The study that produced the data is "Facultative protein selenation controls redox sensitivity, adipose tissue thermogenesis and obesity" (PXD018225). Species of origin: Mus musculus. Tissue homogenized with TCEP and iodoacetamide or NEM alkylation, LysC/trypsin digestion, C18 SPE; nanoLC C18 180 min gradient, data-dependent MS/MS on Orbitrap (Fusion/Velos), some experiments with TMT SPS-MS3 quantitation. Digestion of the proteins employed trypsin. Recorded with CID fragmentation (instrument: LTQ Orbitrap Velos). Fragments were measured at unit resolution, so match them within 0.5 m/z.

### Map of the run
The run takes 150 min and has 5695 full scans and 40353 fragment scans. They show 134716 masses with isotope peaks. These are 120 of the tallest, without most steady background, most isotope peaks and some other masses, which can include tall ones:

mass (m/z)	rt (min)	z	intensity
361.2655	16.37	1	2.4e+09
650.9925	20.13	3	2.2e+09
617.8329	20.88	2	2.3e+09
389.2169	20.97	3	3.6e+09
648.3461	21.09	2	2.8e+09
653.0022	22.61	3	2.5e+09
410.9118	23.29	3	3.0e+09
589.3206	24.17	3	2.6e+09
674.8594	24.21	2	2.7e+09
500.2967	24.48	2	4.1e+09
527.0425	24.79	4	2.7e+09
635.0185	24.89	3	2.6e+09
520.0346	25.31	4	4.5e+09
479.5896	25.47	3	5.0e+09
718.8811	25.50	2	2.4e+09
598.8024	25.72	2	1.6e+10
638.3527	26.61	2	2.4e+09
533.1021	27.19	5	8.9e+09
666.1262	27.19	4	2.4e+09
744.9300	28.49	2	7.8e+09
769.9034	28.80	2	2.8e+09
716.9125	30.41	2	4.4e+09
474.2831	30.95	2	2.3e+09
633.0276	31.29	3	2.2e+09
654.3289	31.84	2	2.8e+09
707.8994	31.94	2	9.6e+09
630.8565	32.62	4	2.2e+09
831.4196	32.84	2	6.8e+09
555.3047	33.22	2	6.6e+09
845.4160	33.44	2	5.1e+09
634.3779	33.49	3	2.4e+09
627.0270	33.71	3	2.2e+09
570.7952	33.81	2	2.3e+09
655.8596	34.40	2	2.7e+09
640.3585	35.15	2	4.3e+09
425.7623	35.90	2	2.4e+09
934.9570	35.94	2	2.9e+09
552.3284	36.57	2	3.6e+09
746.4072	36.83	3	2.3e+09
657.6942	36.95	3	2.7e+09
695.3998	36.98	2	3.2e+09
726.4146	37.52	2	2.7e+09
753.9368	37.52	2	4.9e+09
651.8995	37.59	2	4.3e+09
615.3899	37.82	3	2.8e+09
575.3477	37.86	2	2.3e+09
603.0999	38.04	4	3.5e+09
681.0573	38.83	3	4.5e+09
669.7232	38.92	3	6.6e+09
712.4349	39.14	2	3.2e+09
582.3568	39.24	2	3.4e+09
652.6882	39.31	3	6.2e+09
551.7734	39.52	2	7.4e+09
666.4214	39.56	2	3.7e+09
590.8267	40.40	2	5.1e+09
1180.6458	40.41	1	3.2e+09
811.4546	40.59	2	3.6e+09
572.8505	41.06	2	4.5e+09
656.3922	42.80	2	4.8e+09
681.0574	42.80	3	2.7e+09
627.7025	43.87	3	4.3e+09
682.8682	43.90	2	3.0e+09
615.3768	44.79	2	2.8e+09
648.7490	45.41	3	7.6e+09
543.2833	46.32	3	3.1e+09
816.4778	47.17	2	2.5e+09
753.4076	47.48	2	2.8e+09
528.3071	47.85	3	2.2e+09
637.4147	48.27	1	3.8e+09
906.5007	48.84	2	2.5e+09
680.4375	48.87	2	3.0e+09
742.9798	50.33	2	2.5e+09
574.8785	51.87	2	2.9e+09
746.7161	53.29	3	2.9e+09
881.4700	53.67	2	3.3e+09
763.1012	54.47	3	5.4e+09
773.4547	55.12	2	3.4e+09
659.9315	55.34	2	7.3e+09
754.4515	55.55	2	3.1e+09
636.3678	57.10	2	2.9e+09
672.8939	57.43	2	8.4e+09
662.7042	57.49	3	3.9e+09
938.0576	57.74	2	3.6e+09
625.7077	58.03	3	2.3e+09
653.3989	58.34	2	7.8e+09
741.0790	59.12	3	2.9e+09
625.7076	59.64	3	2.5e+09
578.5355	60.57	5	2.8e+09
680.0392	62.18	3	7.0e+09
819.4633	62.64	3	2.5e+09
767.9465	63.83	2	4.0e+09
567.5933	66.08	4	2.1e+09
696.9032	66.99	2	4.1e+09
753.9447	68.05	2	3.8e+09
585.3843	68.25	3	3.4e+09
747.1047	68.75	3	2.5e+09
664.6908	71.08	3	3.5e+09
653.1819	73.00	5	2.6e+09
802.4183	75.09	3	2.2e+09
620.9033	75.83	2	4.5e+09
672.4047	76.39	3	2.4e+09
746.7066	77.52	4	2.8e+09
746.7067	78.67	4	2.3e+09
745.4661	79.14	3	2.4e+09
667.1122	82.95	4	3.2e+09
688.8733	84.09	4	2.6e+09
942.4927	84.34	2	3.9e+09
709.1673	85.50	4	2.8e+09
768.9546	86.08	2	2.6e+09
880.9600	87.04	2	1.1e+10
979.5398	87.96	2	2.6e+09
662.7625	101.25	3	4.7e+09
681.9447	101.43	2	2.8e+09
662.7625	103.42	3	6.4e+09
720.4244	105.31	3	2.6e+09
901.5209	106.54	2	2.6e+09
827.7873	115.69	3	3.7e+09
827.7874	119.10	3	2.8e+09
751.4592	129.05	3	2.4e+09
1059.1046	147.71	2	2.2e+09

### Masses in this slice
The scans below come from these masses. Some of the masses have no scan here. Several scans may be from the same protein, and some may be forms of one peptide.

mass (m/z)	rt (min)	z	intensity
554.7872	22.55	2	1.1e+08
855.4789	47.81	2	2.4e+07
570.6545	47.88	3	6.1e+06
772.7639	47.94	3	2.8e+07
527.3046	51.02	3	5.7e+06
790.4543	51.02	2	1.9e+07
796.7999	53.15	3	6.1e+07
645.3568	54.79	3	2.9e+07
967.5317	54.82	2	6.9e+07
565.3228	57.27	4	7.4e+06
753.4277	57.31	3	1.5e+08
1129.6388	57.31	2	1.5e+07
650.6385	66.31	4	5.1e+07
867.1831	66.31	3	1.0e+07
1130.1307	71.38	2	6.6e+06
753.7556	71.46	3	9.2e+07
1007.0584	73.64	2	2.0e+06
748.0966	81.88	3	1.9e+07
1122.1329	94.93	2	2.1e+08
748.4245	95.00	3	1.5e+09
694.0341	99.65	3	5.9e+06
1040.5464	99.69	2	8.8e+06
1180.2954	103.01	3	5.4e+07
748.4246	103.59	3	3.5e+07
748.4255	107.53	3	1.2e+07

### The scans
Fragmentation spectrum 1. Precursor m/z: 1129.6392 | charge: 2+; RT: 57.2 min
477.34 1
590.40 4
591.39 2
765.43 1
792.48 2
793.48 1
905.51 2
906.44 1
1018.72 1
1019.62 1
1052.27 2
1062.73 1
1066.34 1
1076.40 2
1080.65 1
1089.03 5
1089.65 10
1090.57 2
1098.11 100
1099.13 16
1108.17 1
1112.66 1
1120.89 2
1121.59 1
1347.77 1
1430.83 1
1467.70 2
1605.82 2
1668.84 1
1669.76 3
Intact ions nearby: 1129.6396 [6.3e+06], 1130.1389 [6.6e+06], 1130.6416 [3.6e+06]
Likeliest peptide: [TMT6plex]-NGGLGHM[Oxidation]NITLLSDITK[TMT6plex], fairly high, 90%
Protein: Thioredoxin-dependent peroxide reductase, mitochondrial (Prdx3, P20108)
Peak assignments:
477.34 1 y2
590.40 4 y3
591.39 2 y3+i
765.43 1 b6
792.48 2 y5
793.48 1 y5+i
905.51 2 y6
906.44 1 y6+i
1018.72 1 unknown
1019.62 1 unknown
1052.27 2 unknown
1062.73 1 unknown
1066.34 1 unknown
1076.40 2 unknown
1080.65 1 unknown
1089.03 5 unknown
1089.65 10 unknown
1090.57 2 unknown
1098.11 100 unknown
1099.13 16 unknown
1108.17 1 unknown
1112.66 1 unknown
1120.89 2 precursor-H2O²⁺
1121.59 1 b9-H2O
1347.77 1 unknown
1430.83 1 unknown
1467.70 2 unknown
1605.82 2 unknown
1668.84 1 b14
1669.76 3 unknown

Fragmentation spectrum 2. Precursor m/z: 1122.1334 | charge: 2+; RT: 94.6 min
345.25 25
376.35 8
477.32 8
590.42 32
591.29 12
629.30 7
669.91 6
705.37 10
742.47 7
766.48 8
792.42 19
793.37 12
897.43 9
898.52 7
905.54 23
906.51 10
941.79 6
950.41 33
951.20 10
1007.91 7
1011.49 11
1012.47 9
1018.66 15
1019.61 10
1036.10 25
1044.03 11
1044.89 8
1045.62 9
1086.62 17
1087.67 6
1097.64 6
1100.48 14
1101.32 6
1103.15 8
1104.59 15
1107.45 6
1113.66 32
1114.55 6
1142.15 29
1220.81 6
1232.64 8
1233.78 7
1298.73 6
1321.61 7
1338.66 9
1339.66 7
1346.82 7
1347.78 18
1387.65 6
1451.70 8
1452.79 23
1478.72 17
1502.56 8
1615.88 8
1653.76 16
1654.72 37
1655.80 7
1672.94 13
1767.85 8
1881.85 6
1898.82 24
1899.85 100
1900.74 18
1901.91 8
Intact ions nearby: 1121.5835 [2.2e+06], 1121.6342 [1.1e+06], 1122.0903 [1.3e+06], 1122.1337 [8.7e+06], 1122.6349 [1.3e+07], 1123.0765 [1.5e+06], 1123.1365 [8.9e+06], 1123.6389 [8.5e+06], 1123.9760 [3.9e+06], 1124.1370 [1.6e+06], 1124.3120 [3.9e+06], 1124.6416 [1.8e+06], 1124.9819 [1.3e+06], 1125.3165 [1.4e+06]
Relative to scan 1, the neutral mass is about 15.01 Da lighter. The peaks in common include that scan's y2, y3, y5 and y6. Moved by the same mass: that scan's b14 to 1653.76.
Likeliest peptide: [TMT6plex]-N[Deamidated]GGLGHMNITLLSDITK[TMT6plex], fairly high, 95%
Protein: Thioredoxin-dependent peroxide reductase, mitochondrial (Prdx3, P20108)
Peak assignments:
345.25 25 b1
376.35 8 y1
477.32 8 y2
590.42 32 y3
591.29 12 y3+i
629.30 7 b5
669.91 6 b11²⁺
705.37 10 y4
742.47 7 unknown
766.48 8 b6
792.42 19 y5
793.37 12 y5+i
897.43 9 b7
898.52 7 unknown
905.54 23 y6
906.51 10 y6+i
941.79 6 unknown
950.41 33 y16²⁺
951.20 10 unknown
1007.91 7 unknown
1011.49 11 b8
1012.47 9 unknown
1018.66 15 y7
1019.61 10 y7+i
1036.10 25 unknown
1044.03 11 unknown
1044.89 8 unknown
1045.62 9 unknown
1086.62 17 unknown
1087.67 6 unknown
1097.64 6 unknown
1100.48 14 unknown
1101.32 6 unknown
1103.15 8 unknown
1104.59 15 unknown
1107.45 6 b9-NH3
1113.66 32 unknown
1114.55 6 unknown
1142.15 29 unknown
1220.81 6 unknown
1232.64 8 y9
1233.78 7 y9+i
1298.73 6 unknown
1321.61 7 b11-NH3
1338.66 9 b11
1339.66 7 b11+i
1346.82 7 y10
1347.78 18 unknown
1387.65 6 unknown
1451.70 8 b12
1452.79 23 unknown
1478.72 17 unknown
1502.56 8 unknown
1615.88 8 unknown
1653.76 16 b14
1654.72 37 unknown
1655.80 7 unknown
1672.94 13 unknown
1767.85 8 y14-NH3
1881.85 6 unknown
1898.82 24 unknown
1899.85 100 unknown
1900.74 18 unknown
1901.91 8 unknown

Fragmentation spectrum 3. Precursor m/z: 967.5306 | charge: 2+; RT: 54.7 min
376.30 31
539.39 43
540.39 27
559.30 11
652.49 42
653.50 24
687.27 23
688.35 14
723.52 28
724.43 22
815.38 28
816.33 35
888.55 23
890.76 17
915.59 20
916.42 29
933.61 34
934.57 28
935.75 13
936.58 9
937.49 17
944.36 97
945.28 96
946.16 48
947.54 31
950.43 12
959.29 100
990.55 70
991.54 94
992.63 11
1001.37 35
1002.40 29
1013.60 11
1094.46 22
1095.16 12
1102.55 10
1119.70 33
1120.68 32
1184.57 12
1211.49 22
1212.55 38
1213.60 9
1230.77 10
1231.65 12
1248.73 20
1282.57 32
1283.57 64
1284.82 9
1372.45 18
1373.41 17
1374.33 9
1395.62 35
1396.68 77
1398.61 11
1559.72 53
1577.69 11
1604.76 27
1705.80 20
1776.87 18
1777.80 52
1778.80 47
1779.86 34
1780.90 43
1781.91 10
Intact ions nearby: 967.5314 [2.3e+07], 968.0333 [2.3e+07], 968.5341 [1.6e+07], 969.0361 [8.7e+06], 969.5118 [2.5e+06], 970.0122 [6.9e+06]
Likeliest peptide: [TMT6plex]-TC[Nethylmaleimide]QQEGPLALYK[TMT6plex], high, 99%
Protein: Solute carrier family 25 member 34 (Slc25a34, A2ADF7)
Peak assignments:
376.30 31 y1
539.39 43 y2
540.39 27 unknown
559.30 11 b2
652.49 42 y3
653.50 24 unknown
687.27 23 b3
688.35 14 unknown
723.52 28 y4
724.43 22 unknown
815.38 28 b4
816.33 35 unknown
888.55 23 unknown
890.76 17 unknown
915.59 20 unknown
916.42 29 a5
933.61 34 y6
934.57 28 unknown
935.75 13 unknown
936.58 9 unknown
937.49 17 unknown
944.36 97 b5
945.28 96 unknown
946.16 48 unknown
947.54 31 unknown
950.43 12 unknown
959.29 100 unknown
990.55 70 y7
991.54 94 unknown
992.63 11 unknown
1001.37 35 b6
1002.40 29 unknown
1013.60 11 unknown
1094.46 22 unknown
1095.16 12 unknown
1102.55 10 y8-NH3
1119.70 33 y8
1120.68 32 unknown
1184.57 12 unknown
1211.49 22 b8
1212.55 38 unknown
1213.60 9 unknown
1230.77 10 y9-NH3
1231.65 12 unknown
1248.73 20 unknown
1282.57 32 b9
1283.57 64 unknown
1284.82 9 unknown
1372.45 18 unknown
1373.41 17 unknown
1374.33 9 unknown
1395.62 35 b10
1396.68 77 unknown
1398.61 11 unknown
1559.72 53 unknown
1577.69 11 unknown
1604.76 27 unknown
1705.80 20 unknown
1776.87 18 unknown
1777.80 52 unknown
1778.80 47 unknown
1779.86 34 unknown
1780.90 43 unknown
1781.91 10 unknown

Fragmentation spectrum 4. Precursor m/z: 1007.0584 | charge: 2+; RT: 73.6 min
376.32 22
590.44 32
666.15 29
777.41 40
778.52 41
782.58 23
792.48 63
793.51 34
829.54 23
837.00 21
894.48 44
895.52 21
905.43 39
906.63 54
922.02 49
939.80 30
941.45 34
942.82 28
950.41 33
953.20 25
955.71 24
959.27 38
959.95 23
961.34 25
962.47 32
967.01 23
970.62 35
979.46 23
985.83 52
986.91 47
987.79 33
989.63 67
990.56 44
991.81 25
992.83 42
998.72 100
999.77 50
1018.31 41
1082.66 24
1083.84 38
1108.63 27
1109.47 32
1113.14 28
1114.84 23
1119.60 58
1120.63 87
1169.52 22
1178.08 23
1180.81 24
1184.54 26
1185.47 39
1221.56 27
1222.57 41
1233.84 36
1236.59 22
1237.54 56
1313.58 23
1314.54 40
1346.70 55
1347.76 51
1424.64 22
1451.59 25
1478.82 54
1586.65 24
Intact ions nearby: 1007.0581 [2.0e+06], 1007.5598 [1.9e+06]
Relative to scan 2, this peptide measures about 230.15 Da lighter. The peaks in common include scan 2's y1, y3, y5, y6, y7 and y10. Moved by the same mass: scan 2's b11 to 1108.63, b12 to 1221.56.
Likeliest peptide: NGGLGHMNITLLSDITK[TMT6plex], high, 99%
Protein: Thioredoxin-dependent peroxide reductase, mitochondrial (Prdx3, P20108)
Peak assignments:
376.32 22 y1
590.44 32 y3
666.15 29 unknown
777.41 40 unknown
778.52 41 unknown
782.58 23 unknown
792.48 63 y5
793.51 34 y5+i
829.54 23 unknown
837.00 21 unknown
894.48 44 b9
895.52 21 b9+i
905.43 39 y6
906.63 54 unknown
922.02 49 unknown
939.80 30 unknown
941.45 34 unknown
942.82 28 unknown
950.41 33 unknown
953.20 25 unknown
955.71 24 unknown
959.27 38 unknown
959.95 23 unknown
961.34 25 unknown
962.47 32 unknown
967.01 23 unknown
970.62 35 unknown
979.46 23 unknown
985.83 52 unknown
986.91 47 unknown
987.79 33 unknown
989.63 67 unknown
990.56 44 unknown
991.81 25 unknown
992.83 42 unknown
998.72 100 unknown
999.77 50 unknown
1018.31 41 y7
1082.66 24 unknown
1083.84 38 unknown
1108.63 27 b11
1109.47 32 unknown
1113.14 28 unknown
1114.84 23 unknown
1119.60 58 y8
1120.63 87 unknown
1169.52 22 unknown
1178.08 23 unknown
1180.81 24 unknown
1184.54 26 unknown
1185.47 39 unknown
1221.56 27 b12
1222.57 41 unknown
1233.84 36 unknown
1236.59 22 unknown
1237.54 56 unknown
1313.58 23 unknown
1314.54 40 unknown
1346.70 55 y10
1347.76 51 y10+i
1424.64 22 unknown
1451.59 25 unknown
1478.82 54 unknown
1586.65 24 unknown

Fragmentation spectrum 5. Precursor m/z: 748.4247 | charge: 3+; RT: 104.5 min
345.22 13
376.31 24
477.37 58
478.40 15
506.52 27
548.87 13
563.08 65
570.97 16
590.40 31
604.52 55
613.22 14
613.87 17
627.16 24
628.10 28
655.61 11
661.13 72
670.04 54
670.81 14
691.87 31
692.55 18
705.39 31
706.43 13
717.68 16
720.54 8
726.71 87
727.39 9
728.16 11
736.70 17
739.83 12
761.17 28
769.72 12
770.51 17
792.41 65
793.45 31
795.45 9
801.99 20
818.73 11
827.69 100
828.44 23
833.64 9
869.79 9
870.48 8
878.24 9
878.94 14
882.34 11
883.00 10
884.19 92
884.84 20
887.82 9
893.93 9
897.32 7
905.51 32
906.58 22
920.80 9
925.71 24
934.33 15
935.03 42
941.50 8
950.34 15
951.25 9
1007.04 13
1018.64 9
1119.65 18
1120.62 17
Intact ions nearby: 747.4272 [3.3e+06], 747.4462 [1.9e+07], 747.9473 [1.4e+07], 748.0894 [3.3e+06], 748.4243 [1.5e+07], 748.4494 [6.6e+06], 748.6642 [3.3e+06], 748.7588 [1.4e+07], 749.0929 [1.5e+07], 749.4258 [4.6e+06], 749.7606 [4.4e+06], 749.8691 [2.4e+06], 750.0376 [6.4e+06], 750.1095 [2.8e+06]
The same neutral mass as scan 2, at another charge, but 10 min later. Shared peaks include that scan's y1, y2, y3, y4, y5, y6, y7 and y16²⁺.
Likeliest peptide: [TMT6plex]-N[Deamidated]GGLGHMNITLLSDITK[TMT6plex], medium, 70%; alternatively [TMT6plex]-NGGLGHMN[Deamidated]ITLLSDITK[TMT6plex], very low, 25%
Protein: Thioredoxin-dependent peroxide reductase, mitochondrial (Prdx3, P20108)
Peak assignments, taking the likeliest candidate:
345.22 13 b1
376.31 24 y1
477.37 58 y2
478.40 15 y2+i
506.52 27 b8²⁺
548.87 13 unknown
563.08 65 b9²⁺
570.97 16 unknown
590.40 31 y3
604.52 55 b10-H2O²⁺
613.22 14 b10²⁺
613.87 17 unknown
627.16 24 unknown
628.10 28 unknown
655.61 11 unknown
661.13 72 unknown
670.04 54 b11²⁺
670.81 14 unknown
691.87 31 unknown
692.55 18 unknown
705.39 31 y4
706.43 13 y4+i
717.68 16 unknown
720.54 8 unknown
726.71 87 b12²⁺
727.39 9 unknown
728.16 11 unknown
736.70 17 unknown
739.83 12 unknown
761.17 28 unknown
769.72 12 unknown
770.51 17 unknown
792.41 65 y5
793.45 31 y5+i
795.45 9 unknown
801.99 20 unknown
818.73 11 unknown
827.69 100 b14²⁺
828.44 23 unknown
833.64 9 unknown
869.79 9 unknown
870.48 8 unknown
878.24 9 unknown
878.94 14 unknown
882.34 11 unknown
883.00 10 unknown
884.19 92 b15²⁺
884.84 20 unknown
887.82 9 unknown
893.93 9 unknown
897.32 7 b7
905.51 32 y6
906.58 22 y6+i
920.80 9 unknown
925.71 24 unknown
934.33 15 unknown
935.03 42 unknown
941.50 8 unknown
950.34 15 y16²⁺
951.25 9 unknown
1007.04 13 unknown
1018.64 9 y7
1119.65 18 y8
1120.62 17 unknown

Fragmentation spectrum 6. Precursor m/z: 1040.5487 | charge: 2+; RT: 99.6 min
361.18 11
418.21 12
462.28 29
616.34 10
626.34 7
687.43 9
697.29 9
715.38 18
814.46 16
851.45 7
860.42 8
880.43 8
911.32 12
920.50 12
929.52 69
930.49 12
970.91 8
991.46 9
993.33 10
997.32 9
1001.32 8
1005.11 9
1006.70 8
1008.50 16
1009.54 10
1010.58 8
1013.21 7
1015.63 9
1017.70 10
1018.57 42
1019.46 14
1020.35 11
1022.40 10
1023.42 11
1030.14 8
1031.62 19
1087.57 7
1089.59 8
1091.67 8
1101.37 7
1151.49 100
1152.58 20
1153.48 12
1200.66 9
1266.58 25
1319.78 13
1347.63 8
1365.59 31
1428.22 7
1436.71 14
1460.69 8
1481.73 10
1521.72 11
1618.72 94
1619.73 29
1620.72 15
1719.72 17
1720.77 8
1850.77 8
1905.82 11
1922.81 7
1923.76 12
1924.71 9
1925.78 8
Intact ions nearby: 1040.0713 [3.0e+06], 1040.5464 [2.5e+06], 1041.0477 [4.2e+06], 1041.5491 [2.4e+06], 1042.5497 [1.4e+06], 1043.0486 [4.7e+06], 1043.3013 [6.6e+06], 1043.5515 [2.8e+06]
Likeliest peptide: [TMT6plex]-MTPGVVDTGLFINMAER, high, 99%
Protein: Ribose-5-phosphate isomerase (Rpia, P47968)
Peak assignments:
361.18 11 b1
418.21 12 unknown
462.28 29 b2
616.34 10 b4
626.34 7 unknown
687.43 9 a5
697.29 9 b5-H2O
715.38 18 b5
814.46 16 b6
851.45 7 y16-H2O²⁺
860.42 8 y16²⁺
880.43 8 y7
911.32 12 b7-H2O
920.50 12 unknown
929.52 69 b7
930.49 12 b7+i
970.91 8 unknown
991.46 9 unknown
993.33 10 y8
997.32 9 unknown
1001.32 8 unknown
1005.11 9 unknown
1006.70 8 unknown
1008.50 16 unknown
1009.54 10 unknown
1010.58 8 unknown
1013.21 7 unknown
1015.63 9 unknown
1017.70 10 unknown
1018.57 42 unknown
1019.46 14 unknown
1020.35 11 unknown
1022.40 10 unknown
1023.42 11 unknown
1030.14 8 unknown
1031.62 19 precursor-H2O²⁺
1087.57 7 b9
1089.59 8 unknown
1091.67 8 unknown
1101.37 7 unknown
1151.49 100 y10
1152.58 20 y10+i
1153.48 12 unknown
1200.66 9 b10
1266.58 25 y11
1319.78 13 unknown
1347.63 8 unknown
1365.59 31 y12
1428.22 7 unknown
1436.71 14 unknown
1460.69 8 b12
1481.73 10 unknown
1521.72 11 y14
1618.72 94 y15
1619.73 29 y15+i
1620.72 15 unknown
1719.72 17 y16
1720.77 8 y16+i
1850.77 8 unknown
1905.82 11 b16
1922.81 7 unknown
1923.76 12 unknown
1924.71 9 unknown
1925.78 8 unknown

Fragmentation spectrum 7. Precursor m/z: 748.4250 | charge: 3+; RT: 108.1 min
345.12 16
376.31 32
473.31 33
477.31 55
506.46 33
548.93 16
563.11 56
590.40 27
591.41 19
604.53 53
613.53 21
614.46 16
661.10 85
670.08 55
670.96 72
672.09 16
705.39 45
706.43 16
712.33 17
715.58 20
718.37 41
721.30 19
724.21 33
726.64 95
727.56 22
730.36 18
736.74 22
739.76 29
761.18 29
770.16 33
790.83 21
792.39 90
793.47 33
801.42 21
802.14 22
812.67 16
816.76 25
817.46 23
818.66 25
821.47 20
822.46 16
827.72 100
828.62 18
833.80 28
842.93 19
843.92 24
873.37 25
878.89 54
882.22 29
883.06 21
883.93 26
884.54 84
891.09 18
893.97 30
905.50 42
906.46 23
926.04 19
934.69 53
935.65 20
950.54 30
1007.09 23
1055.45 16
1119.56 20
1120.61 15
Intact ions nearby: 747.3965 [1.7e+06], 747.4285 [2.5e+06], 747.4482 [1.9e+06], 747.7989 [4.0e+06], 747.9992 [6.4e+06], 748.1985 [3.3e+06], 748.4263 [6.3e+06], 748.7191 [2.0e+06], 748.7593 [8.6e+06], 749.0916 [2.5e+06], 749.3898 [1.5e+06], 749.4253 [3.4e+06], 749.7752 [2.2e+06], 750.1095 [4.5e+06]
The same neutral mass as scan 2, in a different charge state, but 14 min later. The peaks in common include that scan's b1, b11²⁺, y1, y2, y3, y4, y5 and y6.
Likeliest peptide: [TMT6plex]-N[Deamidated]GGLGHMNITLLSDITK[TMT6plex], medium, 80%; alternatively [TMT6plex]-NGGLGHMN[Deamidated]ITLLSDITK[TMT6plex], very low, 15%
Protein: Thioredoxin-dependent peroxide reductase, mitochondrial (Prdx3, P20108)
Peak assignments, taking the likeliest candidate:
345.12 16 b1
376.31 32 y1
473.31 33 unknown
477.31 55 y2
506.46 33 b8²⁺
548.93 16 unknown
563.11 56 b9²⁺
590.40 27 y3
591.41 19 unknown
604.53 53 unknown
613.53 21 b10²⁺
614.46 16 unknown
661.10 85 unknown
670.08 55 b11²⁺
670.96 72 unknown
672.09 16 unknown
705.39 45 y4
706.43 16 y4+i
712.33 17 unknown
715.58 20 unknown
718.37 41 unknown
721.30 19 unknown
724.21 33 unknown
726.64 95 b12²⁺
727.56 22 unknown
730.36 18 unknown
736.74 22 unknown
739.76 29 unknown
761.18 29 unknown
770.16 33 b13²⁺
790.83 21 unknown
792.39 90 y5
793.47 33 y5+i
801.42 21 unknown
802.14 22 unknown
812.67 16 unknown
816.76 25 unknown
817.46 23 unknown
818.66 25 unknown
821.47 20 unknown
822.46 16 unknown
827.72 100 b14²⁺
828.62 18 unknown
833.80 28 unknown
842.93 19 unknown
843.92 24 unknown
873.37 25 unknown
878.89 54 unknown
882.22 29 unknown
883.06 21 unknown
883.93 26 b15²⁺ or y14-H2O²⁺
884.54 84 unknown
891.09 18 unknown
893.97 30 unknown
905.50 42 y6
906.46 23 y6+i
926.04 19 unknown
934.69 53 b16²⁺
935.65 20 unknown
950.54 30 unknown
1007.09 23 unknown
1055.45 16 unknown
1119.56 20 y8
1120.61 15 y8+i

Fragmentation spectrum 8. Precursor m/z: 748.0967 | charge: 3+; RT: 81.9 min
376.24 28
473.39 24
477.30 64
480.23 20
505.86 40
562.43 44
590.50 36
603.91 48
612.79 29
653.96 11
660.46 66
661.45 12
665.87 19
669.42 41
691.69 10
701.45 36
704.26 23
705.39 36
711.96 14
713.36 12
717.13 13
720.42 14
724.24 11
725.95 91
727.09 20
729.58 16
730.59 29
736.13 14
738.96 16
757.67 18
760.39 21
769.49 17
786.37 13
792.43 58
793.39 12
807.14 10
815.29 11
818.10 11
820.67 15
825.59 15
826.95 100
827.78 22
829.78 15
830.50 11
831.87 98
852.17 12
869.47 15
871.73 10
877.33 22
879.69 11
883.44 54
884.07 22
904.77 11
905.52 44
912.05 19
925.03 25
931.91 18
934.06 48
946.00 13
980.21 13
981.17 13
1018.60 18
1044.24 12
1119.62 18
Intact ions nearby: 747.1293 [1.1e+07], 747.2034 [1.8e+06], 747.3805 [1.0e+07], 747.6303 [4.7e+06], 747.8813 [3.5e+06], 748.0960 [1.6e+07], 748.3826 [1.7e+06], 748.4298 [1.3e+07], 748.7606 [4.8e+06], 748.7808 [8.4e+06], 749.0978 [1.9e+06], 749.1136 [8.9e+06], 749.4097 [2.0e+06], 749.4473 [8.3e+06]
Compared with scan 4, the neutral mass is about 229.17 Da heavier. Recurring here: that scan's y1, y3, y5, y6, y7 and y8.
Likeliest peptide: [TMT6plex]-NGGLGHMNITLLSDITK[TMT6plex], high, 99%
Protein: Thioredoxin-dependent peroxide reductase, mitochondrial (Prdx3, P20108)
Peak assignments:
376.24 28 y1
473.39 24 unknown
477.30 64 y2
480.23 20 unknown
505.86 40 b8²⁺
562.43 44 b9²⁺
590.50 36 y3
603.91 48 b10-H2O²⁺
612.79 29 b10²⁺
653.96 11 unknown
660.46 66 b11-H2O²⁺
661.45 12 unknown
665.87 19 unknown
669.42 41 b11²⁺
691.69 10 unknown
701.45 36 unknown
704.26 23 unknown
705.39 36 y4
711.96 14 unknown
713.36 12 unknown
717.13 13 unknown
720.42 14 unknown
724.24 11 unknown
725.95 91 b12²⁺
727.09 20 unknown
729.58 16 unknown
730.59 29 unknown
736.13 14 unknown
738.96 16 unknown
757.67 18 unknown
760.39 21 b13-H2O²⁺
769.49 17 b13²⁺
786.37 13 unknown
792.43 58 y5
793.39 12 y5+i
807.14 10 unknown
815.29 11 unknown
818.10 11 unknown
820.67 15 unknown
825.59 15 unknown
826.95 100 b14²⁺
827.78 22 unknown
829.78 15 unknown
830.50 11 unknown
831.87 98 unknown
852.17 12 unknown
869.47 15 unknown
871.73 10 unknown
877.33 22 unknown
879.69 11 unknown
883.44 54 b15²⁺
884.07 22 unknown
904.77 11 unknown
905.52 44 y6
912.05 19 unknown
925.03 25 unknown
931.91 18 unknown
934.06 48 b16²⁺
946.00 13 unknown
980.21 13 unknown
981.17 13 unknown
1018.60 18 y7
1044.24 12 unknown
1119.62 18 y8

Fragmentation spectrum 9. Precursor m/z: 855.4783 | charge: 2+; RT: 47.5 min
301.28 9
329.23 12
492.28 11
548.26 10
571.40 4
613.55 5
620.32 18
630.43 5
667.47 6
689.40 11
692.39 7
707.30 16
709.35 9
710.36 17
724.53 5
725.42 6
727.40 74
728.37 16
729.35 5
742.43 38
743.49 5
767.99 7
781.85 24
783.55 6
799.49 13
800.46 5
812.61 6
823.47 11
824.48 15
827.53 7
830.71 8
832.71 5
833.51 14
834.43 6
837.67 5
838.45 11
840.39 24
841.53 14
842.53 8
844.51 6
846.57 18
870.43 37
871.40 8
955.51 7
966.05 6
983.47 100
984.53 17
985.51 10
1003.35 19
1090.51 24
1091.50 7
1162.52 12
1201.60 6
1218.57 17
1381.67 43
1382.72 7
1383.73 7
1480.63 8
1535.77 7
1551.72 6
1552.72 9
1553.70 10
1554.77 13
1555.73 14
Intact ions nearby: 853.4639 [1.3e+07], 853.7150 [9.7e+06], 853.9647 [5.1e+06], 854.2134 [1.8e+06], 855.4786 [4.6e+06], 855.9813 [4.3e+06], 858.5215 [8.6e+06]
Likeliest peptide: [TMT6plex]-VYQSYLPPGTSLR, high, 99%
Protein: Mitochondrial antiviral-signaling protein (Mavs, Q8VCF0)
Peak assignments:
301.28 9 a1
329.23 12 b1
492.28 11 b2
548.26 10 unknown
571.40 4 unknown
613.55 5 unknown
620.32 18 b3
630.43 5 y6
667.47 6 unknown
689.40 11 b4-H2O
692.39 7 unknown
707.30 16 b4
709.35 9 y7-H2O
710.36 17 y7-NH3
724.53 5 unknown
725.42 6 unknown
727.40 74 y7
728.37 16 y7+i
729.35 5 unknown
742.43 38 unknown
743.49 5 unknown
767.99 7 unknown
781.85 24 unknown
783.55 6 unknown
799.49 13 unknown
800.46 5 unknown
812.61 6 unknown
823.47 11 y8-NH3
824.48 15 unknown
827.53 7 unknown
830.71 8 unknown
832.71 5 unknown
833.51 14 unknown
834.43 6 unknown
837.67 5 unknown
838.45 11 unknown
840.39 24 y8
841.53 14 y8+i
842.53 8 unknown
844.51 6 unknown
846.57 18 precursor-H2O²⁺
870.43 37 b5
871.40 8 b5+i
955.51 7 a6
966.05 6 unknown
983.47 100 b6
984.53 17 b6+i
985.51 10 unknown
1003.35 19 unknown
1090.51 24 y10
1091.50 7 y10+i
1162.52 12 unknown
1201.60 6 y11-NH3
1218.57 17 y11
1381.67 43 y12
1382.72 7 y12+i
1383.73 7 unknown
1480.63 8 unknown
1535.77 7 b12
1551.72 6 unknown
1552.72 9 unknown
1553.70 10 unknown
1554.77 13 unknown
1555.73 14 unknown

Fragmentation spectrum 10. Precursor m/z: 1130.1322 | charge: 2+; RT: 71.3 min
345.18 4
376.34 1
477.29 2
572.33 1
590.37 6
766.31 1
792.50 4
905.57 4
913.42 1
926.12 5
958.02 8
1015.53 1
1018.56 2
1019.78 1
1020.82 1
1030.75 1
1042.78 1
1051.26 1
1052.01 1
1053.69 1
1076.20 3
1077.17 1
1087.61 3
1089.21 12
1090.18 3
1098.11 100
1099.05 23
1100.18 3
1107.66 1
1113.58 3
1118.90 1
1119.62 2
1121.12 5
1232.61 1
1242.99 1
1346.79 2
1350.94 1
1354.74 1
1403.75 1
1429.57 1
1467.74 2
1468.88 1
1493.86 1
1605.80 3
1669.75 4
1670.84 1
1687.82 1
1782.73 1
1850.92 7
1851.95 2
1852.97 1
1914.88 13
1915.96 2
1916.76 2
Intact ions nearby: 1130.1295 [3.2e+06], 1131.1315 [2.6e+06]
Against scan 1, the neutral mass is about 0.99 Da heavier. The peaks in common include scan 1's y2, y3, y5 and y6.
Likeliest peptide: [TMT6plex]-N[Deamidated]GGLGHM[Oxidation]NITLLSDITK[TMT6plex], high, 99%
Protein: Thioredoxin-dependent peroxide reductase, mitochondrial (Prdx3, P20108)
Peak assignments:
345.18 4 b1
376.34 1 unknown
477.29 2 y2
572.33 1 unknown
590.37 6 y3
766.31 1 unknown
792.50 4 y5
905.57 4 y6
913.42 1 b7
926.12 5 unknown
958.02 8 y16²⁺
1015.53 1 unknown
1018.56 2 y7
1019.78 1 unknown
1020.82 1 unknown
1030.75 1 unknown
1042.78 1 unknown
1051.26 1 unknown
1052.01 1 unknown
1053.69 1 unknown
1076.20 3 unknown
1077.17 1 unknown
1087.61 3 unknown
1089.21 12 unknown
1090.18 3 unknown
1098.11 100 unknown
1099.05 23 unknown
1100.18 3 unknown
1107.66 1 unknown
1113.58 3 unknown
1118.90 1 unknown
1119.62 2 y8
1121.12 5 precursor-H2O²⁺
1232.61 1 unknown
1242.99 1 unknown
1346.79 2 y10
1350.94 1 unknown
1354.74 1 unknown
1403.75 1 unknown
1429.57 1 unknown
1467.74 2 b12
1468.88 1 b12+i
1493.86 1 unknown
1605.80 3 unknown
1669.75 4 b14
1670.84 1 unknown
1687.82 1 unknown
1782.73 1 unknown
1850.92 7 unknown
1851.95 2 unknown
1852.97 1 unknown
1914.88 13 y16
1915.96 2 y16+i
1916.76 2 unknown

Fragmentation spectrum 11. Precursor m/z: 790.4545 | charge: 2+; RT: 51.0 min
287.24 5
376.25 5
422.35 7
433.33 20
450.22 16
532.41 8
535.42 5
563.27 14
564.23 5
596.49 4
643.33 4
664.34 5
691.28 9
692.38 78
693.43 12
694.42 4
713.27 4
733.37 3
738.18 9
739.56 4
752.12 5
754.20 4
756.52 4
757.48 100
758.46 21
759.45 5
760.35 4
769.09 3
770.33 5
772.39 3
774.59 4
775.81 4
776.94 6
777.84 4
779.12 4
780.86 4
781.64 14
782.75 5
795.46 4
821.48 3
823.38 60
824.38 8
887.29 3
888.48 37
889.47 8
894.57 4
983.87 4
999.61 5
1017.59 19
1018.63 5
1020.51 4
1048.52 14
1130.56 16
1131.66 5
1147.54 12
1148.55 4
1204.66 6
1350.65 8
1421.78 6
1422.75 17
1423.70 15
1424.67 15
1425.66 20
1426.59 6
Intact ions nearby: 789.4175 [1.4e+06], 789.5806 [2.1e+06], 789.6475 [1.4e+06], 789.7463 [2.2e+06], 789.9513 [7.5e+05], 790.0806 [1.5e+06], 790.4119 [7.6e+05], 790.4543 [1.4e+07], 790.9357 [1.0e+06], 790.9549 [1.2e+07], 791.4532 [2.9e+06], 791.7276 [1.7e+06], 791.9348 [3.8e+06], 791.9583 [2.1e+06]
Likeliest peptide: [TMT6plex]-GYLEMPQVGK[TMT6plex], high, 99%
Protein: Torsin-3A (Tor3a, Q9ER38)
Peak assignments:
287.24 5 b1
376.25 5 y1
422.35 7 a2
433.33 20 y2
450.22 16 b2
532.41 8 y3
535.42 5 a3
563.27 14 b3
564.23 5 b3+i
596.49 4 unknown
643.33 4 y4-NH3
664.34 5 a4
691.28 9 unknown
692.38 78 b4
693.43 12 b4+i
694.42 4 unknown
713.27 4 unknown
733.37 3 unknown
738.18 9 unknown
739.56 4 unknown
752.12 5 unknown
754.20 4 unknown
756.52 4 unknown
757.48 100 y5
758.46 21 y5+i
759.45 5 unknown
760.35 4 unknown
769.09 3 unknown
770.33 5 unknown
772.39 3 unknown
774.59 4 unknown
775.81 4 unknown
776.94 6 unknown
777.84 4 unknown
779.12 4 unknown
780.86 4 unknown
781.64 14 precursor-H2O²⁺
782.75 5 unknown
795.46 4 a5
821.48 3 unknown
823.38 60 b5
824.38 8 b5+i
887.29 3 unknown
888.48 37 y6
889.47 8 y6+i
894.57 4 unknown
983.87 4 unknown
999.61 5 y7-H2O
1017.59 19 y7
1018.63 5 y7+i
1020.51 4 a7
1048.52 14 b7
1130.56 16 y8 or b8-NH3
1131.66 5 unknown
1147.54 12 b8
1148.55 4 b8+i
1204.66 6 b9
1350.65 8 unknown
1421.78 6 unknown
1422.75 17 unknown
1423.70 15 unknown
1424.67 15 unknown
1425.66 20 unknown
1426.59 6 unknown

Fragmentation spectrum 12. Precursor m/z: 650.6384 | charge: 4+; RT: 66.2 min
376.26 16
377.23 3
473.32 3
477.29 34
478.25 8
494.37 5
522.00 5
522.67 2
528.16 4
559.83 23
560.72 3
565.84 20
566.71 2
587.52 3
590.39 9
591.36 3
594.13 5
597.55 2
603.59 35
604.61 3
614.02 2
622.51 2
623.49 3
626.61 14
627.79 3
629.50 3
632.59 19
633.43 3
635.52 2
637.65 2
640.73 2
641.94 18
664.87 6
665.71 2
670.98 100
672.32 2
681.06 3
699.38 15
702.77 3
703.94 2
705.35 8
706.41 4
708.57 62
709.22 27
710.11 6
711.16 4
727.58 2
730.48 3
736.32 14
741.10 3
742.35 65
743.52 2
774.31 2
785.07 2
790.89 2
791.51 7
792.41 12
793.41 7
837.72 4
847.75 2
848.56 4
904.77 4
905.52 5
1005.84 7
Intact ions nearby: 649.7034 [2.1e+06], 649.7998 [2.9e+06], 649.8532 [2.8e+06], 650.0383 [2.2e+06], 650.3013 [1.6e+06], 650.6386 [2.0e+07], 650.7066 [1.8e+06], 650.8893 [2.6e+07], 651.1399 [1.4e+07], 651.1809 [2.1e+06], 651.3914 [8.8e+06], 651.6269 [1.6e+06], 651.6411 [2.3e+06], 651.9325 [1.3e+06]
Against scan 8, the neutral mass is about 357.26 Da heavier. The peaks in common include that scan's y1, y2, y3, y4, y5 and y6. Shifted by that mass, divided by the ion's charge: that scan's b10²⁺ to 791.51 (b11²⁺ here).
Likeliest peptide: [TMT6plex]-K[TMT6plex]NGGLGHMNITLLSDITK[TMT6plex], high, 99%
Protein: Thioredoxin-dependent peroxide reductase, mitochondrial (Prdx3, P20108)
Peak assignments:
376.26 16 y1
377.23 3 y1+i
473.32 3 unknown
477.29 34 y2
478.25 8 y2+i
494.37 5 unknown
522.00 5 unknown
522.67 2 unknown
528.16 4 unknown
559.83 23 unknown
560.72 3 unknown
565.84 20 b12³⁺
566.71 2 unknown
587.52 3 b1
590.39 9 y3
591.36 3 y3+i
594.13 5 unknown
597.55 2 unknown
603.59 35 b13³⁺
604.61 3 unknown
614.02 2 unknown
622.51 2 unknown
623.49 3 unknown
626.61 14 unknown
627.79 3 unknown
629.50 3 unknown
632.59 19 b14³⁺
633.43 3 unknown
635.52 2 unknown
637.65 2 unknown
640.73 2 unknown
641.94 18 unknown
664.87 6 unknown
665.71 2 unknown
670.98 100 b15³⁺
672.32 2 unknown
681.06 3 unknown
699.38 15 unknown
702.77 3 unknown
703.94 2 unknown
705.35 8 y4
706.41 4 y4+i
708.57 62 b16³⁺
709.22 27 unknown
710.11 6 unknown
711.16 4 unknown
727.58 2 unknown
730.48 3 unknown
736.32 14 unknown
741.10 3 unknown
742.35 65 b17³⁺
743.52 2 unknown
774.31 2 unknown
785.07 2 unknown
790.89 2 unknown
791.51 7 b11²⁺
792.41 12 y5
793.41 7 y5+i
837.72 4 unknown
847.75 2 unknown
848.56 4 unknown
904.77 4 unknown
905.52 5 y6
1005.84 7 unknown

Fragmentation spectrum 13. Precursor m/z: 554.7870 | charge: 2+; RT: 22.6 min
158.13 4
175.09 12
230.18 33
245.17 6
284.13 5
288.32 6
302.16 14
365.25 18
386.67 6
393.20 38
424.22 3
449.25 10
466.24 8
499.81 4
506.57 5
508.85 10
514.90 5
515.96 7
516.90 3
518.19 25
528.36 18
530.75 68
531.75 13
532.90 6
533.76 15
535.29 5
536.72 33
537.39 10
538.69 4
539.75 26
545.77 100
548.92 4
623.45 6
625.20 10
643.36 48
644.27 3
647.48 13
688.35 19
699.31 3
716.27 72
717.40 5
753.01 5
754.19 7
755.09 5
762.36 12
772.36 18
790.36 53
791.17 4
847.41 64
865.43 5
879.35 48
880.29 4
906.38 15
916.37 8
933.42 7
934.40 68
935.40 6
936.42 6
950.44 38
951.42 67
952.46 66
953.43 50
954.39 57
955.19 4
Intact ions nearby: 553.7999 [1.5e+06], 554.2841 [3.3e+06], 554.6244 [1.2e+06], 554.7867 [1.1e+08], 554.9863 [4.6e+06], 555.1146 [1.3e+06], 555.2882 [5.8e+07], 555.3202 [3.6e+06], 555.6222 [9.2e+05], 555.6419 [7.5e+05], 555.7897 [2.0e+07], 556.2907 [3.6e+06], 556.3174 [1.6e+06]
Likeliest peptide: [TMT6plex]-YYSFGSR, high, 98%
Protein: Nicotinamide N-methyltransferase (Nnmt, O55239) (or a close relative)
Peak assignments:
158.13 4 y1-NH3
175.09 12 y1
230.18 33 unknown
245.17 6 y2-NH3
284.13 5 unknown
288.32 6 unknown
302.16 14 y3-NH3
365.25 18 a1
386.67 6 unknown
393.20 38 b1
424.22 3 unknown
449.25 10 y4-NH3
466.24 8 y4
499.81 4 unknown
506.57 5 unknown
508.85 10 unknown
514.90 5 unknown
515.96 7 unknown
516.90 3 unknown
518.19 25 unknown
528.36 18 a2
530.75 68 unknown
531.75 13 unknown
532.90 6 unknown
533.76 15 unknown
535.29 5 y5-H2O
536.72 33 unknown
537.39 10 unknown
538.69 4 unknown
539.75 26 unknown
545.77 100 precursor-H2O²⁺
548.92 4 unknown
623.45 6 unknown
625.20 10 b3-H2O
643.36 48 b3
644.27 3 b3+i
647.48 13 unknown
688.35 19 unknown
699.31 3 y6-NH3
716.27 72 y6
717.40 5 y6+i
753.01 5 unknown
754.19 7 unknown
755.09 5 unknown
762.36 12 a4
772.36 18 b4-H2O
790.36 53 b4
791.17 4 b4+i
847.41 64 b5
865.43 5 unknown
879.35 48 unknown
880.29 4 unknown
906.38 15 a6
916.37 8 b6-H2O
933.42 7 unknown
934.40 68 b6
935.40 6 b6+i
936.42 6 unknown
950.44 38 unknown
951.42 67 unknown
952.46 66 unknown
953.43 50 unknown
954.39 57 unknown
955.19 4 unknown

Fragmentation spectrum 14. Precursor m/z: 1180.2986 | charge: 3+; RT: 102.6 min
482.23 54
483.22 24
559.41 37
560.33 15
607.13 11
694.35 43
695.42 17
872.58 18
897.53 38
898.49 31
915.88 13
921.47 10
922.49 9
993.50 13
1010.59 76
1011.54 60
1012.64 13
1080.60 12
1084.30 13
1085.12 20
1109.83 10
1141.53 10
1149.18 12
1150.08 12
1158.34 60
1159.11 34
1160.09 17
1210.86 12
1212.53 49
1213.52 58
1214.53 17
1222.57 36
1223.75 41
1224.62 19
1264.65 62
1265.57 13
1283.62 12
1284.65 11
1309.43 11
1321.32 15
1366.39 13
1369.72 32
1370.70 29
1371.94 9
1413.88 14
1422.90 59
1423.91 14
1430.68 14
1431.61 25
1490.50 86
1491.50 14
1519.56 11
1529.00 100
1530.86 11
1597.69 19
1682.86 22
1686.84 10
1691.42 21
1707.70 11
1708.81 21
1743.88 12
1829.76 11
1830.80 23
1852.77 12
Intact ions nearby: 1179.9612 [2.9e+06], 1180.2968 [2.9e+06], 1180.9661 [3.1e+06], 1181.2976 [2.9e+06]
Likeliest peptide: [TMT6plex]-SLEPLQLPDFPAAVSGPSAFAPGHN[Deamidated]IPDHGLR via the M+1 peak, fairly high, 90%
Protein: Mitochondrial antiviral-signaling protein (Mavs, Q8VCF0)
Peak assignments:
482.23 54 y4
483.22 24 unknown
559.41 37 b3
560.33 15 b3+i
607.13 11 unknown
694.35 43 y6
695.42 17 y6+i
872.58 18 y17²⁺
897.53 38 b6
898.49 31 unknown
915.88 13 y18²⁺
921.47 10 unknown
922.49 9 unknown
993.50 13 b7-NH3
1010.59 76 b7
1011.54 60 b7+i
1012.64 13 unknown
1080.60 12 unknown
1084.30 13 unknown
1085.12 20 y22²⁺
1109.83 10 unknown
1141.53 10 unknown
1149.18 12 unknown
1150.08 12 unknown
1158.34 60 y23²⁺
1159.11 34 unknown
1160.09 17 unknown
1210.86 12 unknown
1212.53 49 unknown
1213.52 58 y11
1214.53 17 y11+i
1222.57 36 b9
1223.75 41 unknown
1224.62 19 unknown
1264.65 62 y25²⁺
1265.57 13 unknown
1283.62 12 unknown
1284.65 11 y12
1309.43 11 unknown
1321.32 15 y26²⁺
1366.39 13 b25²⁺
1369.72 32 b10
1370.70 29 b10+i
1371.94 9 unknown
1413.88 14 b26-H2O²⁺
1422.90 59 b26²⁺
1423.91 14 unknown
1430.68 14 unknown
1431.61 25 y13
1490.50 86 y29²⁺
1491.50 14 unknown
1519.56 11 unknown
1529.00 100 b28²⁺
1530.86 11 unknown
1597.69 19 b29²⁺
1682.86 22 b31²⁺
1686.84 10 y16
1691.42 21 unknown
1707.70 11 unknown
1708.81 21 unknown
1743.88 12 y17
1829.76 11 unknown
1830.80 23 y18
1852.77 12 unknown

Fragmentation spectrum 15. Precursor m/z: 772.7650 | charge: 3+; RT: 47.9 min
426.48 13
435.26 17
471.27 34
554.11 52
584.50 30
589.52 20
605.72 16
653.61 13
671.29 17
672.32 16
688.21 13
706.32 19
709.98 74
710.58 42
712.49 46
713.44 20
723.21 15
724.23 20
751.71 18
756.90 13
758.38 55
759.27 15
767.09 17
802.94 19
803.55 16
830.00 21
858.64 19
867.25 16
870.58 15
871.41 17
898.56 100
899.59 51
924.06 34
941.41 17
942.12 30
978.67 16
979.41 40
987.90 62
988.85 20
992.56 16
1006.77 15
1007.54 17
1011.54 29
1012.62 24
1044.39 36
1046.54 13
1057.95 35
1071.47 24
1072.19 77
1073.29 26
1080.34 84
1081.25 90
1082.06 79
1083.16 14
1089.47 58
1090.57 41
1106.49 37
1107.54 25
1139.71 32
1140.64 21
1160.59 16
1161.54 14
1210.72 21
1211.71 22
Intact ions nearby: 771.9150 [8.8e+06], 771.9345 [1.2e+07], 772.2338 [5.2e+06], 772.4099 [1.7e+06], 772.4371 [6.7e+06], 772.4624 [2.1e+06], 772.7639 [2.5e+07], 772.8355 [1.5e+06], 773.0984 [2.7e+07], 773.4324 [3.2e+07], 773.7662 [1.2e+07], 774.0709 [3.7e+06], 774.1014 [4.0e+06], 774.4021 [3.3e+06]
Likeliest peptide: [TMT6plex]-LQLQGELQAPGTYPRPYR, high, 99%
Protein: Solute carrier family 25 member 34 (Slc25a34, A2ADF7)
Peak assignments:
426.48 13 y6²⁺
435.26 17 y3
471.27 34 b2
554.11 52 y9²⁺
584.50 30 b3
589.52 20 y10²⁺
605.72 16 unknown
653.61 13 y11²⁺
671.29 17 unknown
672.32 16 unknown
688.21 13 unknown
706.32 19 unknown
709.98 74 y12²⁺
710.58 42 unknown
712.49 46 b4
713.44 20 b4+i
723.21 15 unknown
724.23 20 unknown
751.71 18 unknown
756.90 13 unknown
758.38 55 unknown
759.27 15 unknown
767.09 17 precursor-H2O³⁺
802.94 19 y14²⁺
803.55 16 unknown
830.00 21 unknown
858.64 19 unknown
867.25 16 y15²⁺
870.58 15 a6
871.41 17 unknown
898.56 100 b6
899.59 51 b6+i
924.06 34 unknown
941.41 17 b15²⁺
942.12 30 unknown
978.67 16 unknown
979.41 40 unknown
987.90 62 y17²⁺
988.85 20 unknown
992.56 16 y8-NH3
1006.77 15 unknown
1007.54 17 unknown
1011.54 29 b7
1012.62 24 b7+i
1044.39 36 unknown
1046.54 13 unknown
1057.95 35 unknown
1071.47 24 b17²⁺
1072.19 77 unknown
1073.29 26 unknown
1080.34 84 unknown
1081.25 90 unknown
1082.06 79 unknown
1083.16 14 unknown
1089.47 58 unknown
1090.57 41 unknown
1106.49 37 y9
1107.54 25 y9+i
1139.71 32 b8
1140.64 21 b8+i
1160.59 16 unknown
1161.54 14 unknown
1210.72 21 b9
1211.71 22 unknown

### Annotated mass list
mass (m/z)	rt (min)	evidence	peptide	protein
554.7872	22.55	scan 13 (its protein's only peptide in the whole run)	[TMT6plex]-YYSFGSR	Nnmt (or a close relative) (rests on one peptide)
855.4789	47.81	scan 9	[TMT6plex]-VYQSYLPPGTSLR	Mavs
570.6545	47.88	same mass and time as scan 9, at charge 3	[TMT6plex]-VYQSYLPPGTSLR	Mavs
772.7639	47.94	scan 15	[TMT6plex]-LQLQGELQAPGTYPRPYR	Slc25a34
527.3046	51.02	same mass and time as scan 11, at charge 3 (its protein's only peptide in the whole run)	[TMT6plex]-GYLEMPQVGK[TMT6plex]	Tor3a (rests on one peptide)
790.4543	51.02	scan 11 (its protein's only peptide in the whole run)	[TMT6plex]-GYLEMPQVGK[TMT6plex]	Tor3a (rests on one peptide)
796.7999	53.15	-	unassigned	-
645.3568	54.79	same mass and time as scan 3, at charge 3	[TMT6plex]-TC[Nethylmaleimide]QQEGPLALYK[TMT6plex]	Slc25a34
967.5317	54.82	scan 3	[TMT6plex]-TC[Nethylmaleimide]QQEGPLALYK[TMT6plex]	Slc25a34
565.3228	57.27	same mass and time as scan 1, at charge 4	[TMT6plex]-NGGLGHM[Oxidation]NITLLSDITK[TMT6plex]	Prdx3
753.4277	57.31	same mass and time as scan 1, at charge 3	[TMT6plex]-NGGLGHM[Oxidation]NITLLSDITK[TMT6plex]	Prdx3
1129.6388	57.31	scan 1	[TMT6plex]-NGGLGHM[Oxidation]NITLLSDITK[TMT6plex]	Prdx3
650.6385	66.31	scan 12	[TMT6plex]-K[TMT6plex]NGGLGHMNITLLSDITK[TMT6plex]	Prdx3
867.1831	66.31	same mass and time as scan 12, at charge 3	[TMT6plex]-K[TMT6plex]NGGLGHMNITLLSDITK[TMT6plex]	Prdx3
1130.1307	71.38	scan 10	[TMT6plex]-N[Deamidated]GGLGHM[Oxidation]NITLLSDITK[TMT6plex]	Prdx3
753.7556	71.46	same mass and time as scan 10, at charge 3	[TMT6plex]-N[Deamidated]GGLGHM[Oxidation]NITLLSDITK[TMT6plex]	Prdx3
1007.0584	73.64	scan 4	NGGLGHMNITLLSDITK[TMT6plex]	Prdx3
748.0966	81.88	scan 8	[TMT6plex]-NGGLGHMNITLLSDITK[TMT6plex]	Prdx3
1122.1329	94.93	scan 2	[TMT6plex]-N[Deamidated]GGLGHMNITLLSDITK[TMT6plex]	Prdx3
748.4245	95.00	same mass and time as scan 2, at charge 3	[TMT6plex]-N[Deamidated]GGLGHMNITLLSDITK[TMT6plex]	Prdx3
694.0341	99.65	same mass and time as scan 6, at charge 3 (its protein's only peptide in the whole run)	[TMT6plex]-MTPGVVDTGLFINMAER	Rpia (rests on one peptide)
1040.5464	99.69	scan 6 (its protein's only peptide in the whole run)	[TMT6plex]-MTPGVVDTGLFINMAER	Rpia (rests on one peptide)
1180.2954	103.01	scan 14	[TMT6plex]-SLEPLQLPDFPAAVSGPSAFAPGHN[Deamidated]IPDHGLR via the M+1 peak	Mavs
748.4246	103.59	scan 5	[TMT6plex]-N[Deamidated]GGLGHMNITLLSDITK[TMT6plex] (site uncertain)	Prdx3
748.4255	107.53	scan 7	[TMT6plex]-N[Deamidated]GGLGHMNITLLSDITK[TMT6plex] (site uncertain)	Prdx3

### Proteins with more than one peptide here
- Scans 1, 2, 4, 5, 7, 8, 10 and 12: 2 peptides of Thioredoxin-dependent peroxide reductase, mitochondrial (Prdx3, P20108). These scans cover residues 150-167 of its 257 residues.
- Scans 3 and 15: 2 peptides of Solute carrier family 25 member 34 (Slc25a34, A2ADF7). These scans cover residues 48-65 and 272-283 of its 318 residues.
- Scans 9 and 14: 2 peptides of Mitochondrial antiviral-signaling protein (Mavs, Q8VCF0). These scans cover residues 91-135 of its 503 residues.